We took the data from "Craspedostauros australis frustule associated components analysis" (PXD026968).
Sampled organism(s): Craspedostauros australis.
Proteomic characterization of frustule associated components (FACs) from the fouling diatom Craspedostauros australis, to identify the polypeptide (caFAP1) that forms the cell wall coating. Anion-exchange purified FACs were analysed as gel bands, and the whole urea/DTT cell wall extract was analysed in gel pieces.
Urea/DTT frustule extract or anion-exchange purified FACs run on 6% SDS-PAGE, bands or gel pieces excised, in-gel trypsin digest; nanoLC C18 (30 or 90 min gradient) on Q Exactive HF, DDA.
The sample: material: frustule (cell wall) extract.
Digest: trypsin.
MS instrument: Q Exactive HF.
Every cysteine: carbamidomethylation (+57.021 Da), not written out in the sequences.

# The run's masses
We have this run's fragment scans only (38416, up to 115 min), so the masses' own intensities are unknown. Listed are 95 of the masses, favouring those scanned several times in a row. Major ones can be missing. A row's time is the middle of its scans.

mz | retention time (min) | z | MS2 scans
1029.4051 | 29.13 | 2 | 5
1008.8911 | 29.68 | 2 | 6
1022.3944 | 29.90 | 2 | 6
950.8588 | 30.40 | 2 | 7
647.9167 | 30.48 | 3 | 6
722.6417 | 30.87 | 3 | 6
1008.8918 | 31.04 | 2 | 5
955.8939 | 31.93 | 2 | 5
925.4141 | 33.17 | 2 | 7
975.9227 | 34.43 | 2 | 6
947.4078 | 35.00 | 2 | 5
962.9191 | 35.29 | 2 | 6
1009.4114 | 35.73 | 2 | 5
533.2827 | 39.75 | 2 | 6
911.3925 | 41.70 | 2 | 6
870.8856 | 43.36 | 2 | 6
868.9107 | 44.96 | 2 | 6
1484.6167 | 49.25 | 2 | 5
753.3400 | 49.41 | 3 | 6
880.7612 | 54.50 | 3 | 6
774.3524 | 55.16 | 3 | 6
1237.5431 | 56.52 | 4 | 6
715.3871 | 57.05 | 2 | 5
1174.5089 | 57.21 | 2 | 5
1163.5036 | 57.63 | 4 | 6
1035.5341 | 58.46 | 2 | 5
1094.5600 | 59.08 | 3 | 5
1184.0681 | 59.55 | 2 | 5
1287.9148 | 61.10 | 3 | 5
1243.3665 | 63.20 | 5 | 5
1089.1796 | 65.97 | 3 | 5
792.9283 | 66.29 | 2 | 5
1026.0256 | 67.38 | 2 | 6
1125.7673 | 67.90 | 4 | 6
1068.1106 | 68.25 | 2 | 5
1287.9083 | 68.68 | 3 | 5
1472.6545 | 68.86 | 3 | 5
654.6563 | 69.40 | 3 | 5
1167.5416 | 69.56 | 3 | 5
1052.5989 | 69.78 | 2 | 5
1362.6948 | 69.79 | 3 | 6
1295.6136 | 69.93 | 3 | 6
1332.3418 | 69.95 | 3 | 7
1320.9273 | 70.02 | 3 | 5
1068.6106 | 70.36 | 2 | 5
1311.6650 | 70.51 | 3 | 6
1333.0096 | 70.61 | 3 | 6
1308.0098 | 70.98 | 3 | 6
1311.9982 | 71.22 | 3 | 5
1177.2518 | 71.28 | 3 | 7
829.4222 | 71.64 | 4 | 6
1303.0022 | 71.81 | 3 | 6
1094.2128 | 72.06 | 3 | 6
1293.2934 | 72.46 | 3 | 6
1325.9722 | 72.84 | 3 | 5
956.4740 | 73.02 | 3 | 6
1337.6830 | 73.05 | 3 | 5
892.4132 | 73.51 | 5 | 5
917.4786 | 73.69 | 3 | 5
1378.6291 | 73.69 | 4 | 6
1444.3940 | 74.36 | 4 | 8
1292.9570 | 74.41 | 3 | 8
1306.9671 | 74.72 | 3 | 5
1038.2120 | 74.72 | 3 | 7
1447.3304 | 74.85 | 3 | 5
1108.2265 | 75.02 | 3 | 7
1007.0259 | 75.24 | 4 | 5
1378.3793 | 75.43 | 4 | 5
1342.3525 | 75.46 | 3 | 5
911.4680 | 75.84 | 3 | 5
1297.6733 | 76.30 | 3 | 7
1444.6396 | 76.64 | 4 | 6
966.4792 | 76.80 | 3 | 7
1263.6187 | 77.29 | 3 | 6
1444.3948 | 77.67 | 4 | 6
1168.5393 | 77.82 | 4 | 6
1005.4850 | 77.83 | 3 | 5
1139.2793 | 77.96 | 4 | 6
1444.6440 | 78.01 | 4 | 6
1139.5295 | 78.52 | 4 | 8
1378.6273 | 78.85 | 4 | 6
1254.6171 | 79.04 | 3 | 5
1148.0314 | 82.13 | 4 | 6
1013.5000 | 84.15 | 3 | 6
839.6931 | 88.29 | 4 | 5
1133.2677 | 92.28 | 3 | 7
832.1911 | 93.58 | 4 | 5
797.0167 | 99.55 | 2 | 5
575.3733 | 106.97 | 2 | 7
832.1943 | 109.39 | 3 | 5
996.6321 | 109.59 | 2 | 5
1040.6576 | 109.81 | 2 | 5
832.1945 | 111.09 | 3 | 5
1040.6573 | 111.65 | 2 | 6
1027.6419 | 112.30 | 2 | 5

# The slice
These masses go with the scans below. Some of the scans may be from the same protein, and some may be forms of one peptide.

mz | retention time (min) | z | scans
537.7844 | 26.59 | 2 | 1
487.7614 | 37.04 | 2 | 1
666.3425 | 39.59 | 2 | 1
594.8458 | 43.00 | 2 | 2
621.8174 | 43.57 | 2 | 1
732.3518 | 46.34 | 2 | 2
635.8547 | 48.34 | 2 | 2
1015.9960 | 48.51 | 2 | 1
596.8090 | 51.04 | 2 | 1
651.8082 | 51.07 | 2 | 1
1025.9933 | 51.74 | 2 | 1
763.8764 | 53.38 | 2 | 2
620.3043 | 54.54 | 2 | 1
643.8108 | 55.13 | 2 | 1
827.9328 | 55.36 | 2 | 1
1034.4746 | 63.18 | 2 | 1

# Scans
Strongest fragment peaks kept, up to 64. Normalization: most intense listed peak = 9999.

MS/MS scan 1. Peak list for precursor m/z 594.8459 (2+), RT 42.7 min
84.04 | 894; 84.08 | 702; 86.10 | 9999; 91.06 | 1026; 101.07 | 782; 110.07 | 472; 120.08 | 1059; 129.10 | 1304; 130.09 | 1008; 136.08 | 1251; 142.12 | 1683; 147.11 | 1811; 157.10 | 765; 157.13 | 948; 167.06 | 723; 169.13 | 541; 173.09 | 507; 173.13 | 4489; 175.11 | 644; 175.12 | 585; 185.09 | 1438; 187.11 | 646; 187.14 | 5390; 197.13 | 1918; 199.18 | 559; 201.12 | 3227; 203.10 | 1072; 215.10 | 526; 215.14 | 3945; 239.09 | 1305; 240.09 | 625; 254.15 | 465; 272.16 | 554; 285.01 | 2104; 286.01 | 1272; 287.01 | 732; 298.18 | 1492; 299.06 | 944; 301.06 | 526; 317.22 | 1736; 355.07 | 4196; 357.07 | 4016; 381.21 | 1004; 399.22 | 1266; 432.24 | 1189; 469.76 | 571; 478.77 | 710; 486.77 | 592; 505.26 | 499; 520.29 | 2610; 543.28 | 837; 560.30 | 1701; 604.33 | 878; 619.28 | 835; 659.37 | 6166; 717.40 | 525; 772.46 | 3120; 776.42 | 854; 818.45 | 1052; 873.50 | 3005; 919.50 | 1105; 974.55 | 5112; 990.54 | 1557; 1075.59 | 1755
First choice: ITTTIVQDGLK, almost certain
Marked peaks: 86.10 immonium L/I, 659.37 y6, 187.14 a2, 974.55 y9, 215.14 b2, 772.46 y7, 873.50 y8, 197.13 b2-H2O, 147.11 y1, 1075.59 y10, 317.22 y3, 560.30 y5, 298.18 b3-H2O, 185.09 TT-H2O internal, 129.10 y1-H2O, 399.22 b4-H2O, 432.24 y4, 203.10 TT internal, 130.09 y1-NH3, 84.04 immonium Q-NH3, 101.07 immonium Q, 478.77 y9-H2O^2+, 84.08 immonium K-NH3, 175.11 TT-CO internal

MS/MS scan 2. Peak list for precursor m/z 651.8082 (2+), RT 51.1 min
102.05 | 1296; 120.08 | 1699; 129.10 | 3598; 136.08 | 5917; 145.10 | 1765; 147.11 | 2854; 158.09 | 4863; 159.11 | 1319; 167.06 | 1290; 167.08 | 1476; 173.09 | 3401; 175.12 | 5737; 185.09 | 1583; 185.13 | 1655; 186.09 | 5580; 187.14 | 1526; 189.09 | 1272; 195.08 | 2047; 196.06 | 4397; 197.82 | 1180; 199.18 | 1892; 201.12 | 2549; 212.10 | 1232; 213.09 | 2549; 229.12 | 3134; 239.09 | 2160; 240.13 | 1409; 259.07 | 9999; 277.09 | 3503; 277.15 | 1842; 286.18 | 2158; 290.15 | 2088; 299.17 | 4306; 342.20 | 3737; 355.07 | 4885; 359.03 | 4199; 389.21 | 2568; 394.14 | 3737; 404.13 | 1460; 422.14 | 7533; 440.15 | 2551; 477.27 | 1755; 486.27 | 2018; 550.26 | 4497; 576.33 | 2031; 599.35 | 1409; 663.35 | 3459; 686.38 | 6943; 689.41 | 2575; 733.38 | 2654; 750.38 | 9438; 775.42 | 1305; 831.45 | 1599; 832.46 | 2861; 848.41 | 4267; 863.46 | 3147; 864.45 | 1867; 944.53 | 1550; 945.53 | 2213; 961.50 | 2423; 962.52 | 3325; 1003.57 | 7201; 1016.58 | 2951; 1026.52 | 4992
First choice: EM(ox)YLSILM(ox)DR, almost certain
Marked peaks: 259.07 b2-H2O, 750.38 y6, 422.14 b3-H2O, 686.38 y6-CH4SO, 136.08 immonium Y, 175.12 y1, 1026.52 y8, 158.09 y1-NH3, 550.26 y4, 848.41 b7-H2O, 277.09 b2, 663.35 y5, 962.52 y8-CH4SO, 863.46 y7, 440.15 b3, 213.09 b2-CH4SO, 290.15 y2, 486.27 y4-CH4SO, 477.27 YLSI internal, 599.35 y5-CH4SO, 102.05 a1

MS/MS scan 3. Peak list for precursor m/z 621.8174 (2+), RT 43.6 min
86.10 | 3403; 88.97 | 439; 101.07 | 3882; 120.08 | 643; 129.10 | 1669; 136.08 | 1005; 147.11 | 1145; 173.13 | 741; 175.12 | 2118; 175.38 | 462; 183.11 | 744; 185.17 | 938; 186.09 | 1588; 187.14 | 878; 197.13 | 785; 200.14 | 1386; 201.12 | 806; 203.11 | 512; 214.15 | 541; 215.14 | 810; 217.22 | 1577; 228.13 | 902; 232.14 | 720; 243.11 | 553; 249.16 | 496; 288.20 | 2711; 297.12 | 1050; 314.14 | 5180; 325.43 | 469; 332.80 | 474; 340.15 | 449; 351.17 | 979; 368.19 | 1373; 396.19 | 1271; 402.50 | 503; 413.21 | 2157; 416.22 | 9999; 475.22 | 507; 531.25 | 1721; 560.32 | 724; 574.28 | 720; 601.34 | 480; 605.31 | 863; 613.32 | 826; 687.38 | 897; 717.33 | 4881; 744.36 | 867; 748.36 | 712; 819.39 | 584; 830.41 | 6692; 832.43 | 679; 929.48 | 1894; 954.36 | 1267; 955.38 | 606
First choice: ANQVIWDPSGR, almost certain
Marked peaks: 416.22 y4, 830.41 y7, 314.14 b3, 717.33 y6, 101.07 immonium Q, 86.10 immonium L/I, 413.21 b4, 175.12 y1, 929.48 y8, 531.25 y5, 186.09 b2, 200.14 QV-CO internal, 396.19 b4-NH3, 297.12 b3-NH3, 228.13 QV internal, 232.14 y2, 243.11 NQ internal

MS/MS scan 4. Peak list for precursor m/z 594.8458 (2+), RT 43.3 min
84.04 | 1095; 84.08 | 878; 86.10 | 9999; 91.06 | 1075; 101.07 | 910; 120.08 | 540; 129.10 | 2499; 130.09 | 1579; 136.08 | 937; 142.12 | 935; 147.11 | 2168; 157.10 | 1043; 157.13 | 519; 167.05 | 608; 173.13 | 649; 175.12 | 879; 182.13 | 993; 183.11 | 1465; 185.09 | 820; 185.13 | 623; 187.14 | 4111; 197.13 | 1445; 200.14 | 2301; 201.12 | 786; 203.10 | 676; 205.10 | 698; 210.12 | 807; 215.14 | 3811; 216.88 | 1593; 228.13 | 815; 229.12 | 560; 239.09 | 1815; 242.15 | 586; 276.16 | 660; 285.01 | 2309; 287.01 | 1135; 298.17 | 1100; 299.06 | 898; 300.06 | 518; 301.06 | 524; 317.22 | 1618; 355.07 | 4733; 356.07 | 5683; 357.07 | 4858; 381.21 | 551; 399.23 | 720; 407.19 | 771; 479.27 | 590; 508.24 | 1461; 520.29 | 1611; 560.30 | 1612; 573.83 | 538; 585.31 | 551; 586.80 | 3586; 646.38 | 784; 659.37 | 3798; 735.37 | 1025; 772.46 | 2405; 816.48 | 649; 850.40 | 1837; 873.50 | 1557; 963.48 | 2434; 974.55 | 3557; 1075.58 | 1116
Same precursor as scan 1. The peaks in common include scan 1's y1, y3, y5, y6, y7, y8, y9 and y10.
First choice: ITTTIVQDGLK, almost certain
Marked peaks: 86.10 immonium L/I, 187.14 a2, 215.14 b2, 659.37 y6, 974.55 y9, 129.10 y1-H2O, 772.46 y7, 147.11 y1, 317.22 y3, 560.30 y5, 130.09 y1-NH3, 873.50 y8, 197.13 b2-H2O, 1075.58 y10, 298.17 b3-H2O, 84.04 immonium Q-NH3, 101.07 immonium Q, 84.08 immonium K-NH3, 399.23 b4-H2O, 479.27 y9-NH3^2+

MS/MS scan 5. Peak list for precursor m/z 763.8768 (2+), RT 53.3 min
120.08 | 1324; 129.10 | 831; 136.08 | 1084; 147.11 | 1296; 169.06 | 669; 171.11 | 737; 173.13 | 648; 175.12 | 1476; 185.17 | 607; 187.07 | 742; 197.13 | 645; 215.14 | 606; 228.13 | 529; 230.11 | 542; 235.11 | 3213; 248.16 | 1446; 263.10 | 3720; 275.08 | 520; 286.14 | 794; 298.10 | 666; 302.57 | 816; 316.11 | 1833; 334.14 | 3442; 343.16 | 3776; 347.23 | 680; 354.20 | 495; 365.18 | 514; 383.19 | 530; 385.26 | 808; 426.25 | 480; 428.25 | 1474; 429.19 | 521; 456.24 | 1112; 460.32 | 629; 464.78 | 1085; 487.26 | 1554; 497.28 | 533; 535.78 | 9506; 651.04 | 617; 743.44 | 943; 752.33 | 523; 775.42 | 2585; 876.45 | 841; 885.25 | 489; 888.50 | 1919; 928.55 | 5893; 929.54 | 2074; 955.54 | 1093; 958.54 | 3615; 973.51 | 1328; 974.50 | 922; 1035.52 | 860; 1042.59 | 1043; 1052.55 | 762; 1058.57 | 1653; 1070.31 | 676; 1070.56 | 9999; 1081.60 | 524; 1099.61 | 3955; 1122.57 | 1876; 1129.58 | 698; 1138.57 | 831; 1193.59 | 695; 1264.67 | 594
First choice: DFAASM(ox)LGEELVTK, almost certain
Marked peaks: 263.10 b2, 334.14 b3, 235.11 a2, 775.42 y7, 888.50 y8, 1122.57 y10, 316.11 GEE internal, 1058.57 y10-CH4SO, 248.16 y2, 120.08 immonium F, 147.11 y1, 129.10 y1-H2O, 1193.59 y11, 347.23 y3, 298.10 GEE-H2O internal, 460.32 y4, 230.11 AAS internal, 752.33 b7

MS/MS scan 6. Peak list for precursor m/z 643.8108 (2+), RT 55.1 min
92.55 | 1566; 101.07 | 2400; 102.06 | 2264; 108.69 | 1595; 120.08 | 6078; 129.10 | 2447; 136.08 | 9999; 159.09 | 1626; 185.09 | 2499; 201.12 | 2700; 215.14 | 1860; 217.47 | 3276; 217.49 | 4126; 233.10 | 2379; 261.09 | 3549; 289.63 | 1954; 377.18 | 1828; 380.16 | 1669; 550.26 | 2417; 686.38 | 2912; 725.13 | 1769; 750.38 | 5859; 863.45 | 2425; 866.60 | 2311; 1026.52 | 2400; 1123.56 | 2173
Against scan 2, this peptide measures about 15.99 Da lighter. Shared peaks include that scan's y4, y6, y7 and y8. Shifted by that mass: scan 2's b2 to 261.09.
First choice: EMYLSILM(ox)DR, highly likely
Marked peaks: 136.08 immonium Y, 750.38 y6, 261.09 b2, 686.38 y6-CH4SO, 201.12 LS internal, 863.45 y7, 550.26 y4, 1026.52 y8, 233.10 a2, 102.06 a1

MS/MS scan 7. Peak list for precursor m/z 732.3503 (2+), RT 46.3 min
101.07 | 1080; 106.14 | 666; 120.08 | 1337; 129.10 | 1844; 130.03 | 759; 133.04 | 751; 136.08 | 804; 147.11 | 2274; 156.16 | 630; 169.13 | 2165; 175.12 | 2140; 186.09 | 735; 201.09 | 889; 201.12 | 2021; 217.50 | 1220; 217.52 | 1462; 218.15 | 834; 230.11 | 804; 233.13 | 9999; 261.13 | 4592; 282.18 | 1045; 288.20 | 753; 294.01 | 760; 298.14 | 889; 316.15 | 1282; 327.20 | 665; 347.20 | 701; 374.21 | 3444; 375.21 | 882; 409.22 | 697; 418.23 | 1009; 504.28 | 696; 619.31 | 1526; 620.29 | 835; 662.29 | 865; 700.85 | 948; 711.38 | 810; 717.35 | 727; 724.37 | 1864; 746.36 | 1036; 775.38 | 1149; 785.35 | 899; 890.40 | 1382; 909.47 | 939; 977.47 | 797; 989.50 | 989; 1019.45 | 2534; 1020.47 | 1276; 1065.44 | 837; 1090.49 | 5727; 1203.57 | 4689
First choice: M(ox)IIAEDLEDAAEK, almost certain
Marked peaks: 233.13 a2, 1090.49 y10, 1203.57 y11, 261.13 b2, 374.21 b3, 1019.45 y9, 147.11 y1, 129.10 y1-H2O, 890.40 y8, 775.38 y7, 418.23 y4, 201.09 AE internal, 662.29 y6

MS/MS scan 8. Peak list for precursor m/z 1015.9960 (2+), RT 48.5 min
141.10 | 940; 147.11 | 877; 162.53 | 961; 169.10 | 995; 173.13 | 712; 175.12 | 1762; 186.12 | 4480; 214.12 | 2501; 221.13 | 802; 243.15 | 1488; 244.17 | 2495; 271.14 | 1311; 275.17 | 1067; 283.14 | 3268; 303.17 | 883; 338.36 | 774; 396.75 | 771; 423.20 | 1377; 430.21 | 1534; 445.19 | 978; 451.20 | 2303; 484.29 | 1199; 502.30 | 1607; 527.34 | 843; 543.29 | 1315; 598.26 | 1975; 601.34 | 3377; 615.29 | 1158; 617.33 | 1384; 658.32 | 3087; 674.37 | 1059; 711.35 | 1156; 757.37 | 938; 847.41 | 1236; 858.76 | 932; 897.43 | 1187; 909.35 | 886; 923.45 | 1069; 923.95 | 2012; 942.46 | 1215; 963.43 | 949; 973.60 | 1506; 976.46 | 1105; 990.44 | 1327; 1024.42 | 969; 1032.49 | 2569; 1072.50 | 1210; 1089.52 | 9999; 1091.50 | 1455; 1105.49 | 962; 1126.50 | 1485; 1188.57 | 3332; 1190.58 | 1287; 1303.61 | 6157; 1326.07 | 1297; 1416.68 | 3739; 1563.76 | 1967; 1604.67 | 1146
First choice: GGAPANFLDVGGGATEDQVQK, almost certain
Marked peaks: 1089.52 y11, 1303.61 y13, 1416.68 y14, 1188.57 y12, 283.14 b4, 658.32 PANFLD internal, 1032.49 y10, 214.12 VGG internal, 451.20 b6-NH3, 923.95 y18^2+ 13C, 598.26 b7-NH3, 1563.76 y15, 502.30 y4, 430.21 PANF internal, 617.33 y5, 543.29 PANFL internal, 271.14 VGGG internal, 847.41 y7, 942.46 b10, 1072.50 y11-NH3, 615.29 b7, 711.35 b8-NH3, 923.45 y18^2+, 275.17 y2, 169.10 AP internal, 141.10 AP-CO internal, 147.11 y1

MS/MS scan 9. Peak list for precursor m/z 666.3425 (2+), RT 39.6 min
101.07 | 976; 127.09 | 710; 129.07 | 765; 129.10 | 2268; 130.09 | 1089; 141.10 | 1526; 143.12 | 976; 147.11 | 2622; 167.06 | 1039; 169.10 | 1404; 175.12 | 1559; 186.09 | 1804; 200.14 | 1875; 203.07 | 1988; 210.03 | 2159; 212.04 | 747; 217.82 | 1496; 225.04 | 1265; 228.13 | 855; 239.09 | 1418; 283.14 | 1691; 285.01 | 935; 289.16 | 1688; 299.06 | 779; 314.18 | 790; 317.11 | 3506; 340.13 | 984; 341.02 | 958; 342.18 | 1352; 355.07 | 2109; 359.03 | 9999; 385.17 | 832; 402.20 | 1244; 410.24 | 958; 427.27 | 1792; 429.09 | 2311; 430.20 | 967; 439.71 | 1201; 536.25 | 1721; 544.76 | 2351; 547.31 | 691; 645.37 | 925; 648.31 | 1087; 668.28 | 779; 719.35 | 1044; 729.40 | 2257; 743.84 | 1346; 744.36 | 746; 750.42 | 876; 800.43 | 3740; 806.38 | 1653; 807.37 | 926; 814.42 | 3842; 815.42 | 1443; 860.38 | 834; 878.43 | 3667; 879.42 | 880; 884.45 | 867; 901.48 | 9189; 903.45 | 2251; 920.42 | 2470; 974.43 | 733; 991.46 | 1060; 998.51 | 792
First choice: SDNITANNVLNR isolated at M+1, almost certain
Marked peaks: 901.48 y8, 800.43 y7, 317.11 b3, 729.40 y6, 203.07 b2, 289.16 y2, 175.12 y1, 402.20 a4, 430.20 b4, 884.45 y8-NH3

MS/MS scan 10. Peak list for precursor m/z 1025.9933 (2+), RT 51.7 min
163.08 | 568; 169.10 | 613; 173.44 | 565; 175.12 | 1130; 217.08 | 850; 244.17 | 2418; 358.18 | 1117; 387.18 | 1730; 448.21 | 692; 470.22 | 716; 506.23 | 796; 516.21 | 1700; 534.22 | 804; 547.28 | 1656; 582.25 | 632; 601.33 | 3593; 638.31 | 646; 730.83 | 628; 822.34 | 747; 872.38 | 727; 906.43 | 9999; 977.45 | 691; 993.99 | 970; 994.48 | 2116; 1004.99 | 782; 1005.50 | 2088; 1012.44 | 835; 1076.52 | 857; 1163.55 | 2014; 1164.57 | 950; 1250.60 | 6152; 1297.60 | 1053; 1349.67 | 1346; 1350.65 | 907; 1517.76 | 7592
First choice: SELGM(ox)PAVSSAVPFDVSGER, almost certain
Marked peaks: 906.43 y8, 1517.76 y15, 1250.60 y12, 994.48 precursor-CH4SO^2+ 13C, 1005.50 y9, 1163.55 y11, 387.18 b4, 516.21 b5-H2O, 547.28 y5, 1349.67 y13, 175.12 y1, 993.99 precursor-CH4SO^2+, 1076.52 y10, 217.08 b2, 534.22 b5, 506.23 a5, 470.22 b5-CH4SO, 448.21 y4, 638.31 b7-CH4SO

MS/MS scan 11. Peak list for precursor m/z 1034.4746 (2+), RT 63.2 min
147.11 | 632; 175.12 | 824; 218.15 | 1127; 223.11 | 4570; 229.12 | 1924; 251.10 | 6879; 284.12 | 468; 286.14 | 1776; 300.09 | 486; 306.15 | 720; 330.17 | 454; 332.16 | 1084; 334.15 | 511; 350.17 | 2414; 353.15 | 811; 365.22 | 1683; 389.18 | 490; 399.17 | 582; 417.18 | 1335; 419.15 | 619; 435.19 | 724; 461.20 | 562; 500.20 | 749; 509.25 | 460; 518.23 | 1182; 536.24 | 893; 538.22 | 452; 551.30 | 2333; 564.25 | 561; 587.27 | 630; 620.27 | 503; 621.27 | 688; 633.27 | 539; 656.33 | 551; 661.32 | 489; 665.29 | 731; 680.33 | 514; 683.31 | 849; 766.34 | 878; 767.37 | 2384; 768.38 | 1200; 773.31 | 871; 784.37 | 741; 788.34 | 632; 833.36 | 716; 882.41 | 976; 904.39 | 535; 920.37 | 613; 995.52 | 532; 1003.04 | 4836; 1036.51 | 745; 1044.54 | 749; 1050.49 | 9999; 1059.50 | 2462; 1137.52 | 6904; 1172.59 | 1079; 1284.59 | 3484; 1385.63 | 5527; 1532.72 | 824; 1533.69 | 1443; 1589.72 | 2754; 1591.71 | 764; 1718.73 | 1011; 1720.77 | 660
First choice: SYVEGFTFSPADSEWFAK, almost certain
Marked peaks: 1050.49 y9, 1137.52 y10, 251.10 b2, 1385.63 y12, 223.11 a2, 1284.59 y11, 1589.72 y14, 350.17 b3, 767.37 y6, 551.30 y4, 229.12 VE internal, 286.14 VEG internal, 365.22 y3, 518.23 b5-H2O, 218.15 y2, 332.16 b3-H2O, 882.41 y7, 536.24 b5, 766.34 b7-H2O, 683.31 b6, 1532.72 y13, 500.20 PADSE internal, 665.29 b6-H2O, 306.15 GFT internal, 147.11 y1, 461.20 b4-H2O, 680.33 y5, 284.12 PAD internal

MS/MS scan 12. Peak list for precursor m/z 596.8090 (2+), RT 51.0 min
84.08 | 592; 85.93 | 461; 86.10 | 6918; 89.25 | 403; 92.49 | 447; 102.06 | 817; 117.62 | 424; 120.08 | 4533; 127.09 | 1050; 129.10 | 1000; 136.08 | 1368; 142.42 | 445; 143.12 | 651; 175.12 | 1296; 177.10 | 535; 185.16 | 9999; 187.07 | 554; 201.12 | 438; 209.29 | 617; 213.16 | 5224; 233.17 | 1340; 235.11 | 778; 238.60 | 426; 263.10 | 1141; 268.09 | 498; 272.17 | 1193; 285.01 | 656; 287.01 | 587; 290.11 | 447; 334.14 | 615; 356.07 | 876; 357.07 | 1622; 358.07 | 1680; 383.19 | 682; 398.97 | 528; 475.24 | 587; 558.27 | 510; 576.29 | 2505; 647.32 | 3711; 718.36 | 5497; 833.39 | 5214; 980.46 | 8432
First choice: VLFDAATNWR, almost certain
Marked peaks: 185.16 a2, 980.46 y8, 86.10 immonium L/I, 718.36 y6, 213.16 b2, 833.39 y7, 120.08 immonium F, 647.32 y5, 576.29 y4, 175.12 y1, 263.10 FD internal, 235.11 FD-CO internal, 334.14 FDA internal, 475.24 y3, 187.07 DA internal

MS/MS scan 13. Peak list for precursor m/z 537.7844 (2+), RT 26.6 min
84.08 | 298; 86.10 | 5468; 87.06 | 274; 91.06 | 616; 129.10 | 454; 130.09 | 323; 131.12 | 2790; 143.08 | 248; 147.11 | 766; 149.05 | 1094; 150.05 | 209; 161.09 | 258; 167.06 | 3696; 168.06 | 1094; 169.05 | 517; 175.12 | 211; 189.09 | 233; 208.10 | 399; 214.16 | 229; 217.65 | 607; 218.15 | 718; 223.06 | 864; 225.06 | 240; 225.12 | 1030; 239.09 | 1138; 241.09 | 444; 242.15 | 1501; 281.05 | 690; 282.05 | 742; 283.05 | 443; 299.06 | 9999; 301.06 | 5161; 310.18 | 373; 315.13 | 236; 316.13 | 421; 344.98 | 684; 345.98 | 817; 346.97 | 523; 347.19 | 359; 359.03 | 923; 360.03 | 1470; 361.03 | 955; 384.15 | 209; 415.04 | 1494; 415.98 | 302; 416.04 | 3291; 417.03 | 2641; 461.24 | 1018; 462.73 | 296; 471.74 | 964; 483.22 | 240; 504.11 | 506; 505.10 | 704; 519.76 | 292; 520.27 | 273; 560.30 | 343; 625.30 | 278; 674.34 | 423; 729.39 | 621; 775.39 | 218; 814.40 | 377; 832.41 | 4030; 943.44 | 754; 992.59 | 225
First choice: LQGTNVNEAK isolated at M+1, almost certain
Marked peaks: 86.10 immonium L/I, 832.41 y8, 242.15 b2, 225.12 b2-NH3, 461.24 y4, 471.74 y9-H2O^2+, 147.11 y1, 943.44 y9-NH3, 218.15 y2, 129.10 y1-H2O, 674.34 y6, 814.40 y8-H2O, 347.19 y3, 560.30 y5, 130.09 y1-NH3, 84.08 immonium K-NH3, 87.06 immonium N, 315.13 NEA internal, 214.16 a2, 775.39 y7

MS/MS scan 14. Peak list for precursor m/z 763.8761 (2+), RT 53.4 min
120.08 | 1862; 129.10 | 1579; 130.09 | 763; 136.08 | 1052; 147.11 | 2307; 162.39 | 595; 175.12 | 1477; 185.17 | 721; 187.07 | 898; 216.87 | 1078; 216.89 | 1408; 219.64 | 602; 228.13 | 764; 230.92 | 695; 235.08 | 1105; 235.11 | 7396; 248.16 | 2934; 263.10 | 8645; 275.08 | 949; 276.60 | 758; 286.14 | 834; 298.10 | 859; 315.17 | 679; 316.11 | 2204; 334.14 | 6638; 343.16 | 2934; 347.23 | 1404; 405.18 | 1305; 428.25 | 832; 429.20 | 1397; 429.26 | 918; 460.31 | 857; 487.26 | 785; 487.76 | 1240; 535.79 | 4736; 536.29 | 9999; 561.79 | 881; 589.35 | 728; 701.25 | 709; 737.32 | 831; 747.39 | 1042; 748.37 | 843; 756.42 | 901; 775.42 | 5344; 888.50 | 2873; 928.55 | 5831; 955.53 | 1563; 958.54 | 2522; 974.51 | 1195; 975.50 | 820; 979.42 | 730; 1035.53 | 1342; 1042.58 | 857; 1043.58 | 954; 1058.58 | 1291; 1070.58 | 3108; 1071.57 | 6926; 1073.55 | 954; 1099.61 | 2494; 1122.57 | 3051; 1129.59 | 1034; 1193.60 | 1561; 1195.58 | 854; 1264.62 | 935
The same precursor as scan 5 and at about the same time. Recurring here: scan 5's y1, y2, y3, y4, y7, y8, y10 and y11.
First choice: DFAASM(ox)LGEELVTK, almost certain
Marked peaks: 263.10 b2, 235.11 a2, 334.14 b3, 775.42 y7, 1122.57 y10, 248.16 y2, 888.50 y8, 147.11 y1, 316.11 GEE internal, 120.08 immonium F, 129.10 y1-H2O, 1193.60 y11, 347.23 y3, 429.20 LGEE internal, 1035.53 y9, 405.18 b4, 561.79 y10^2+, 298.10 GEE-H2O internal, 460.31 y4, 130.09 y1-NH3, 589.35 y5

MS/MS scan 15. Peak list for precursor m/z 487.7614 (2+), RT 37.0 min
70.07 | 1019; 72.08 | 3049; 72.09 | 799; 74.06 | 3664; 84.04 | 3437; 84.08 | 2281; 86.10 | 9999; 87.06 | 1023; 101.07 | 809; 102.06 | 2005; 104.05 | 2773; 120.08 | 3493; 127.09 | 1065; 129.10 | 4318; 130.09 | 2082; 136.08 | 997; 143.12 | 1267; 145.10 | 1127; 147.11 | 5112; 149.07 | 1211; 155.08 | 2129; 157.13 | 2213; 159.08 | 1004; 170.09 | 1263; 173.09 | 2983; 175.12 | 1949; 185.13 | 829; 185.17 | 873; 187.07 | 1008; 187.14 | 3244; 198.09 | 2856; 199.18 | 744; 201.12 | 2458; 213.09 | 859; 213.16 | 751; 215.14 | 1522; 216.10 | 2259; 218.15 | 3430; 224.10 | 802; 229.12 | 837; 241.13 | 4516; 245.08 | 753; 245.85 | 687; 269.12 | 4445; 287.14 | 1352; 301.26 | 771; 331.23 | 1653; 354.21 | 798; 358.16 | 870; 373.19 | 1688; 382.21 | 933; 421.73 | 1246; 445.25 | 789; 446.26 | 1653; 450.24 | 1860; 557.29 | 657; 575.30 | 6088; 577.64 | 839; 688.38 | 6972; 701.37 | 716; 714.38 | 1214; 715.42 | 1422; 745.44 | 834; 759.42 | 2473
First choice: GGTAIEDIAK, almost certain
Marked peaks: 86.10 immonium L/I, 688.38 y6, 575.30 y5, 147.11 y1, 269.12 b4-H2O, 129.10 y1-H2O, 74.06 immonium T, 84.04 immonium E-H2O, 218.15 y2, 173.09 TA internal, 198.09 b3-H2O, 759.42 y7, 201.12 y2-NH3, 84.08 immonium K-NH3, 216.10 b3, 157.13 AI-CO internal, 155.08 TA-H2O internal, 130.09 y1-NH3, 102.06 immonium E, 450.24 y9-H2O^2+, 331.23 y3, 446.26 y4, 287.14 b4, 421.73 y8-H2O^2+, 145.10 TA-CO internal, 87.06 a2, 159.08 GT internal, 382.21 b5-H2O, 358.16 IED internal, 229.12 DI internal, 185.13 AI internal, 245.08 ED internal, 557.29 y5-H2O

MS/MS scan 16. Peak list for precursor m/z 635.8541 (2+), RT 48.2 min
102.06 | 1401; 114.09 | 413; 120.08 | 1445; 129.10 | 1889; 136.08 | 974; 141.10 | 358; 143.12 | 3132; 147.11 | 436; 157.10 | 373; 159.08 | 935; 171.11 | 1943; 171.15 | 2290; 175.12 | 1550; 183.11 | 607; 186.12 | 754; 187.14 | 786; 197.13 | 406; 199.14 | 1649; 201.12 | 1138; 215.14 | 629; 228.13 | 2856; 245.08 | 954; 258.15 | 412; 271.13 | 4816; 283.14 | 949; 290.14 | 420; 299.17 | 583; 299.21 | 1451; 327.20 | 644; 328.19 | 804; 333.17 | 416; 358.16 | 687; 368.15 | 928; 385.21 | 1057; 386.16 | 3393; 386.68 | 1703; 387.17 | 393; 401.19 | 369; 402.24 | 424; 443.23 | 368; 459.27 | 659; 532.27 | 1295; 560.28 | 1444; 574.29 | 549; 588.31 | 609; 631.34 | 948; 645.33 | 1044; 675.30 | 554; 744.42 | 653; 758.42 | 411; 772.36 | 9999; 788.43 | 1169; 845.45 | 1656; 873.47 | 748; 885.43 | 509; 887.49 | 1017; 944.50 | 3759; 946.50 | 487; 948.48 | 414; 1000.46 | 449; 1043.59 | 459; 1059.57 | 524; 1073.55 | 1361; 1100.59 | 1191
First choice: AVGVAEIVAQADK, almost certain
Marked peaks: 944.50 y9, 143.12 a2, 228.13 b3, 171.11 b2, 129.10 y1-H2O, 299.21 a4, 102.06 immonium E, 532.27 y5, 1100.59 y11, 631.34 y6, 873.47 y8, 744.42 y7, 327.20 b4, 299.17 VAQ internal, 1043.59 y10, 147.11 y1, 333.17 y3, 443.23 y4-H2O

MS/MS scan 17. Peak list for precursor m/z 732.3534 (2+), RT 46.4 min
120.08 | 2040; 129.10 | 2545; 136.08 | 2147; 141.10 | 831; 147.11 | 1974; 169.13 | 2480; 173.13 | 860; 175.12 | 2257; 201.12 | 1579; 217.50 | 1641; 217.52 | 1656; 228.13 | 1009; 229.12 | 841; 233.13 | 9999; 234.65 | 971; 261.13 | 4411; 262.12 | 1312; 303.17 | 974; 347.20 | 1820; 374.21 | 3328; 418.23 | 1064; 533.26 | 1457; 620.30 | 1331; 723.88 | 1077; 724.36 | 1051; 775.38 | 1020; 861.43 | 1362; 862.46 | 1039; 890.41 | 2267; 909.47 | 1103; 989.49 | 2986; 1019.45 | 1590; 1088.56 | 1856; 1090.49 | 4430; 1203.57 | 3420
The same precursor as scan 7 and at about the same time. Shared peaks include scan 7's b3, y1, y4, y7, y8, y9, y10 and y11.
First choice: M(ox)IIAEDLEDAAEK, almost certain
Marked peaks: 233.13 a2, 1090.49 y10, 261.13 b2, 1203.57 y11, 374.21 b3, 129.10 y1-H2O, 890.41 y8, 147.11 y1, 1019.45 y9, 201.12 DL-CO internal, 533.26 y5, 418.23 y4, 775.38 y7, 229.12 DL internal

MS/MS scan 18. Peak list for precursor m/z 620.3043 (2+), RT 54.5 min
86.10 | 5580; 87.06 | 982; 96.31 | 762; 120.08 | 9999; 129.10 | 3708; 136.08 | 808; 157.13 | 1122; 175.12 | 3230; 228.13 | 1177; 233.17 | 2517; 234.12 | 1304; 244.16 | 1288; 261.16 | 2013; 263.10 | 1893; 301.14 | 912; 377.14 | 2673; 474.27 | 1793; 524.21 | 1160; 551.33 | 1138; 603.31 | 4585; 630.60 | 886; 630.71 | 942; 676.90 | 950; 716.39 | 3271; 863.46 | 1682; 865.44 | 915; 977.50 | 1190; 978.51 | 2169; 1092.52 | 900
First choice: FDNFIEAIDR, almost certain
Marked peaks: 120.08 immonium F, 86.10 immonium L/I, 603.31 y5, 716.39 y6, 175.12 y1, 377.14 b3, 233.17 FI-CO internal, 261.16 FI internal, 263.10 b2, 474.27 y4, 863.46 y7, 977.50 y8, 524.21 b4, 87.06 immonium N, 1092.52 y9

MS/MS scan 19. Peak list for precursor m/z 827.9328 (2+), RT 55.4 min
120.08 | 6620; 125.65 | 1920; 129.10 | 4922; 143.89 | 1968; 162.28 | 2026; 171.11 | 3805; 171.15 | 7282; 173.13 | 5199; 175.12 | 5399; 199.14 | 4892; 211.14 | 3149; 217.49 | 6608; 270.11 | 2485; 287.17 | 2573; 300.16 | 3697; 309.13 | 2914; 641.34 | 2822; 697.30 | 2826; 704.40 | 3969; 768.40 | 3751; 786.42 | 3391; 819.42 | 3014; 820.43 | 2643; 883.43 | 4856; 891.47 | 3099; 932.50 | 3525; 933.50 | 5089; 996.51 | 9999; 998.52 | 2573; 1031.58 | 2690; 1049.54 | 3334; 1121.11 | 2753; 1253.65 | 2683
First choice: LGETGTVLDLM(ox)YAVR isolated at M+1, almost certain
Marked peaks: 996.51 y8, 175.12 y1, 883.43 y7, 704.40 y6-CH4SO, 171.11 b2, 768.40 y6, 300.16 b3, 1031.58 y9-CH4SO, 1253.65 y11

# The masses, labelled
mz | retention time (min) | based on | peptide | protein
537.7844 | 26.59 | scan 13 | LQGTNVNEAK isolated at M+1 | Succinate--CoA ligase [ADP-forming] subunit beta, mitochondrial (A0A6T6HZE5)
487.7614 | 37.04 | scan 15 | GGTAIEDIAK | Succinate--CoA ligase [ADP-forming] subunit beta, mitochondrial (A0A6T6HZE5)
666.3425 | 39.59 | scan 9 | SDNITANNVLNR isolated at M+1 | EF-hand domain-containing protein (A0A6T6FT51)
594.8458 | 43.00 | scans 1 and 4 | ITTTIVQDGLK | Translation elongation factor EF1B beta/delta subunit guanine nucleotide exchange domain-containing protein (A0A6T6FIL5)
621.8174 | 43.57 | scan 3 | ANQVIWDPSGR | Translation initiation factor beta propellor-like domain-containing protein (A0A7R9WZM2)
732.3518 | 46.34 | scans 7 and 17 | M(ox)IIAEDLEDAAEK | Succinate--CoA ligase [ADP-forming] subunit beta, mitochondrial (A0A6T6HZE5)
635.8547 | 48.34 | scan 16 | AVGVAEIVAQADK | Succinate--CoA ligase [ADP-forming] subunit beta, mitochondrial (A0A6T6HZE5)
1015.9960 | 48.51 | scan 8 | GGAPANFLDVGGGATEDQVQK | Succinate--CoA ligase [ADP-forming] subunit beta, mitochondrial (A0A6T6HZE5)
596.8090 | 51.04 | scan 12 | VLFDAATNWR | EF-hand domain-containing protein (A0A6T6FT51)
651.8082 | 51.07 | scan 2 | EM(ox)YLSILM(ox)DR | Succinate--CoA ligase [ADP-forming] subunit beta, mitochondrial (A0A6T6HZE5)
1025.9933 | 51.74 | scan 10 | SELGM(ox)PAVSSAVPFDVSGER | Uncharacterized protein (A0A7R9ZPN3)
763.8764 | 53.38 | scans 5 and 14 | DFAASM(ox)LGEELVTK | Succinate--CoA ligase [ADP-forming] subunit beta, mitochondrial (A0A6T6HZE5)
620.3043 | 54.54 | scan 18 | FDNFIEAIDR | EF-hand domain-containing protein (A0A6T6FT51)
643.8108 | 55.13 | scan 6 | EMYLSILM(ox)DR | Succinate--CoA ligase [ADP-forming] subunit beta, mitochondrial (A0A6T6HZE5)
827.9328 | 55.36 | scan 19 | LGETGTVLDLM(ox)YAVR isolated at M+1 | EF-hand domain-containing protein (A0A6T6FT51)
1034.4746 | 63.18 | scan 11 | SYVEGFTFSPADSEWFAK | Translation elongation factor EF1B beta/delta subunit guanine nucleotide exchange domain-containing protein (A0A6T6FIL5)

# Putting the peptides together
- Scans 1, 4 and 11: 2 peptides of Translation elongation factor EF1B beta/delta subunit guanine nucleotide exchange domain-containing protein (CAUS1442_LOCUS6817, A0A6T6FIL5). These scans cover residues 70-87 and 195-205 of its 259 residues.
- Scans 2, 5, 6, 7, 8, 13, 14, 15, 16 and 17: 7 peptides of Succinate--CoA ligase [ADP-forming] subunit beta, mitochondrial (CAUS1442_LOCUS14054, A0A6T6HZE5). These scans cover residues 112-125, 147-156, 169-178, 322-342, 391-400 and 410-435 of its 447 residues.
- Scans 9, 12, 18 and 19: 4 peptides of EF-hand domain-containing protein (CAUS1442_LOCUS5224, A0A6T6FT51). These scans cover residues 133-142, 222-243 and 379-393 of its 441 residues.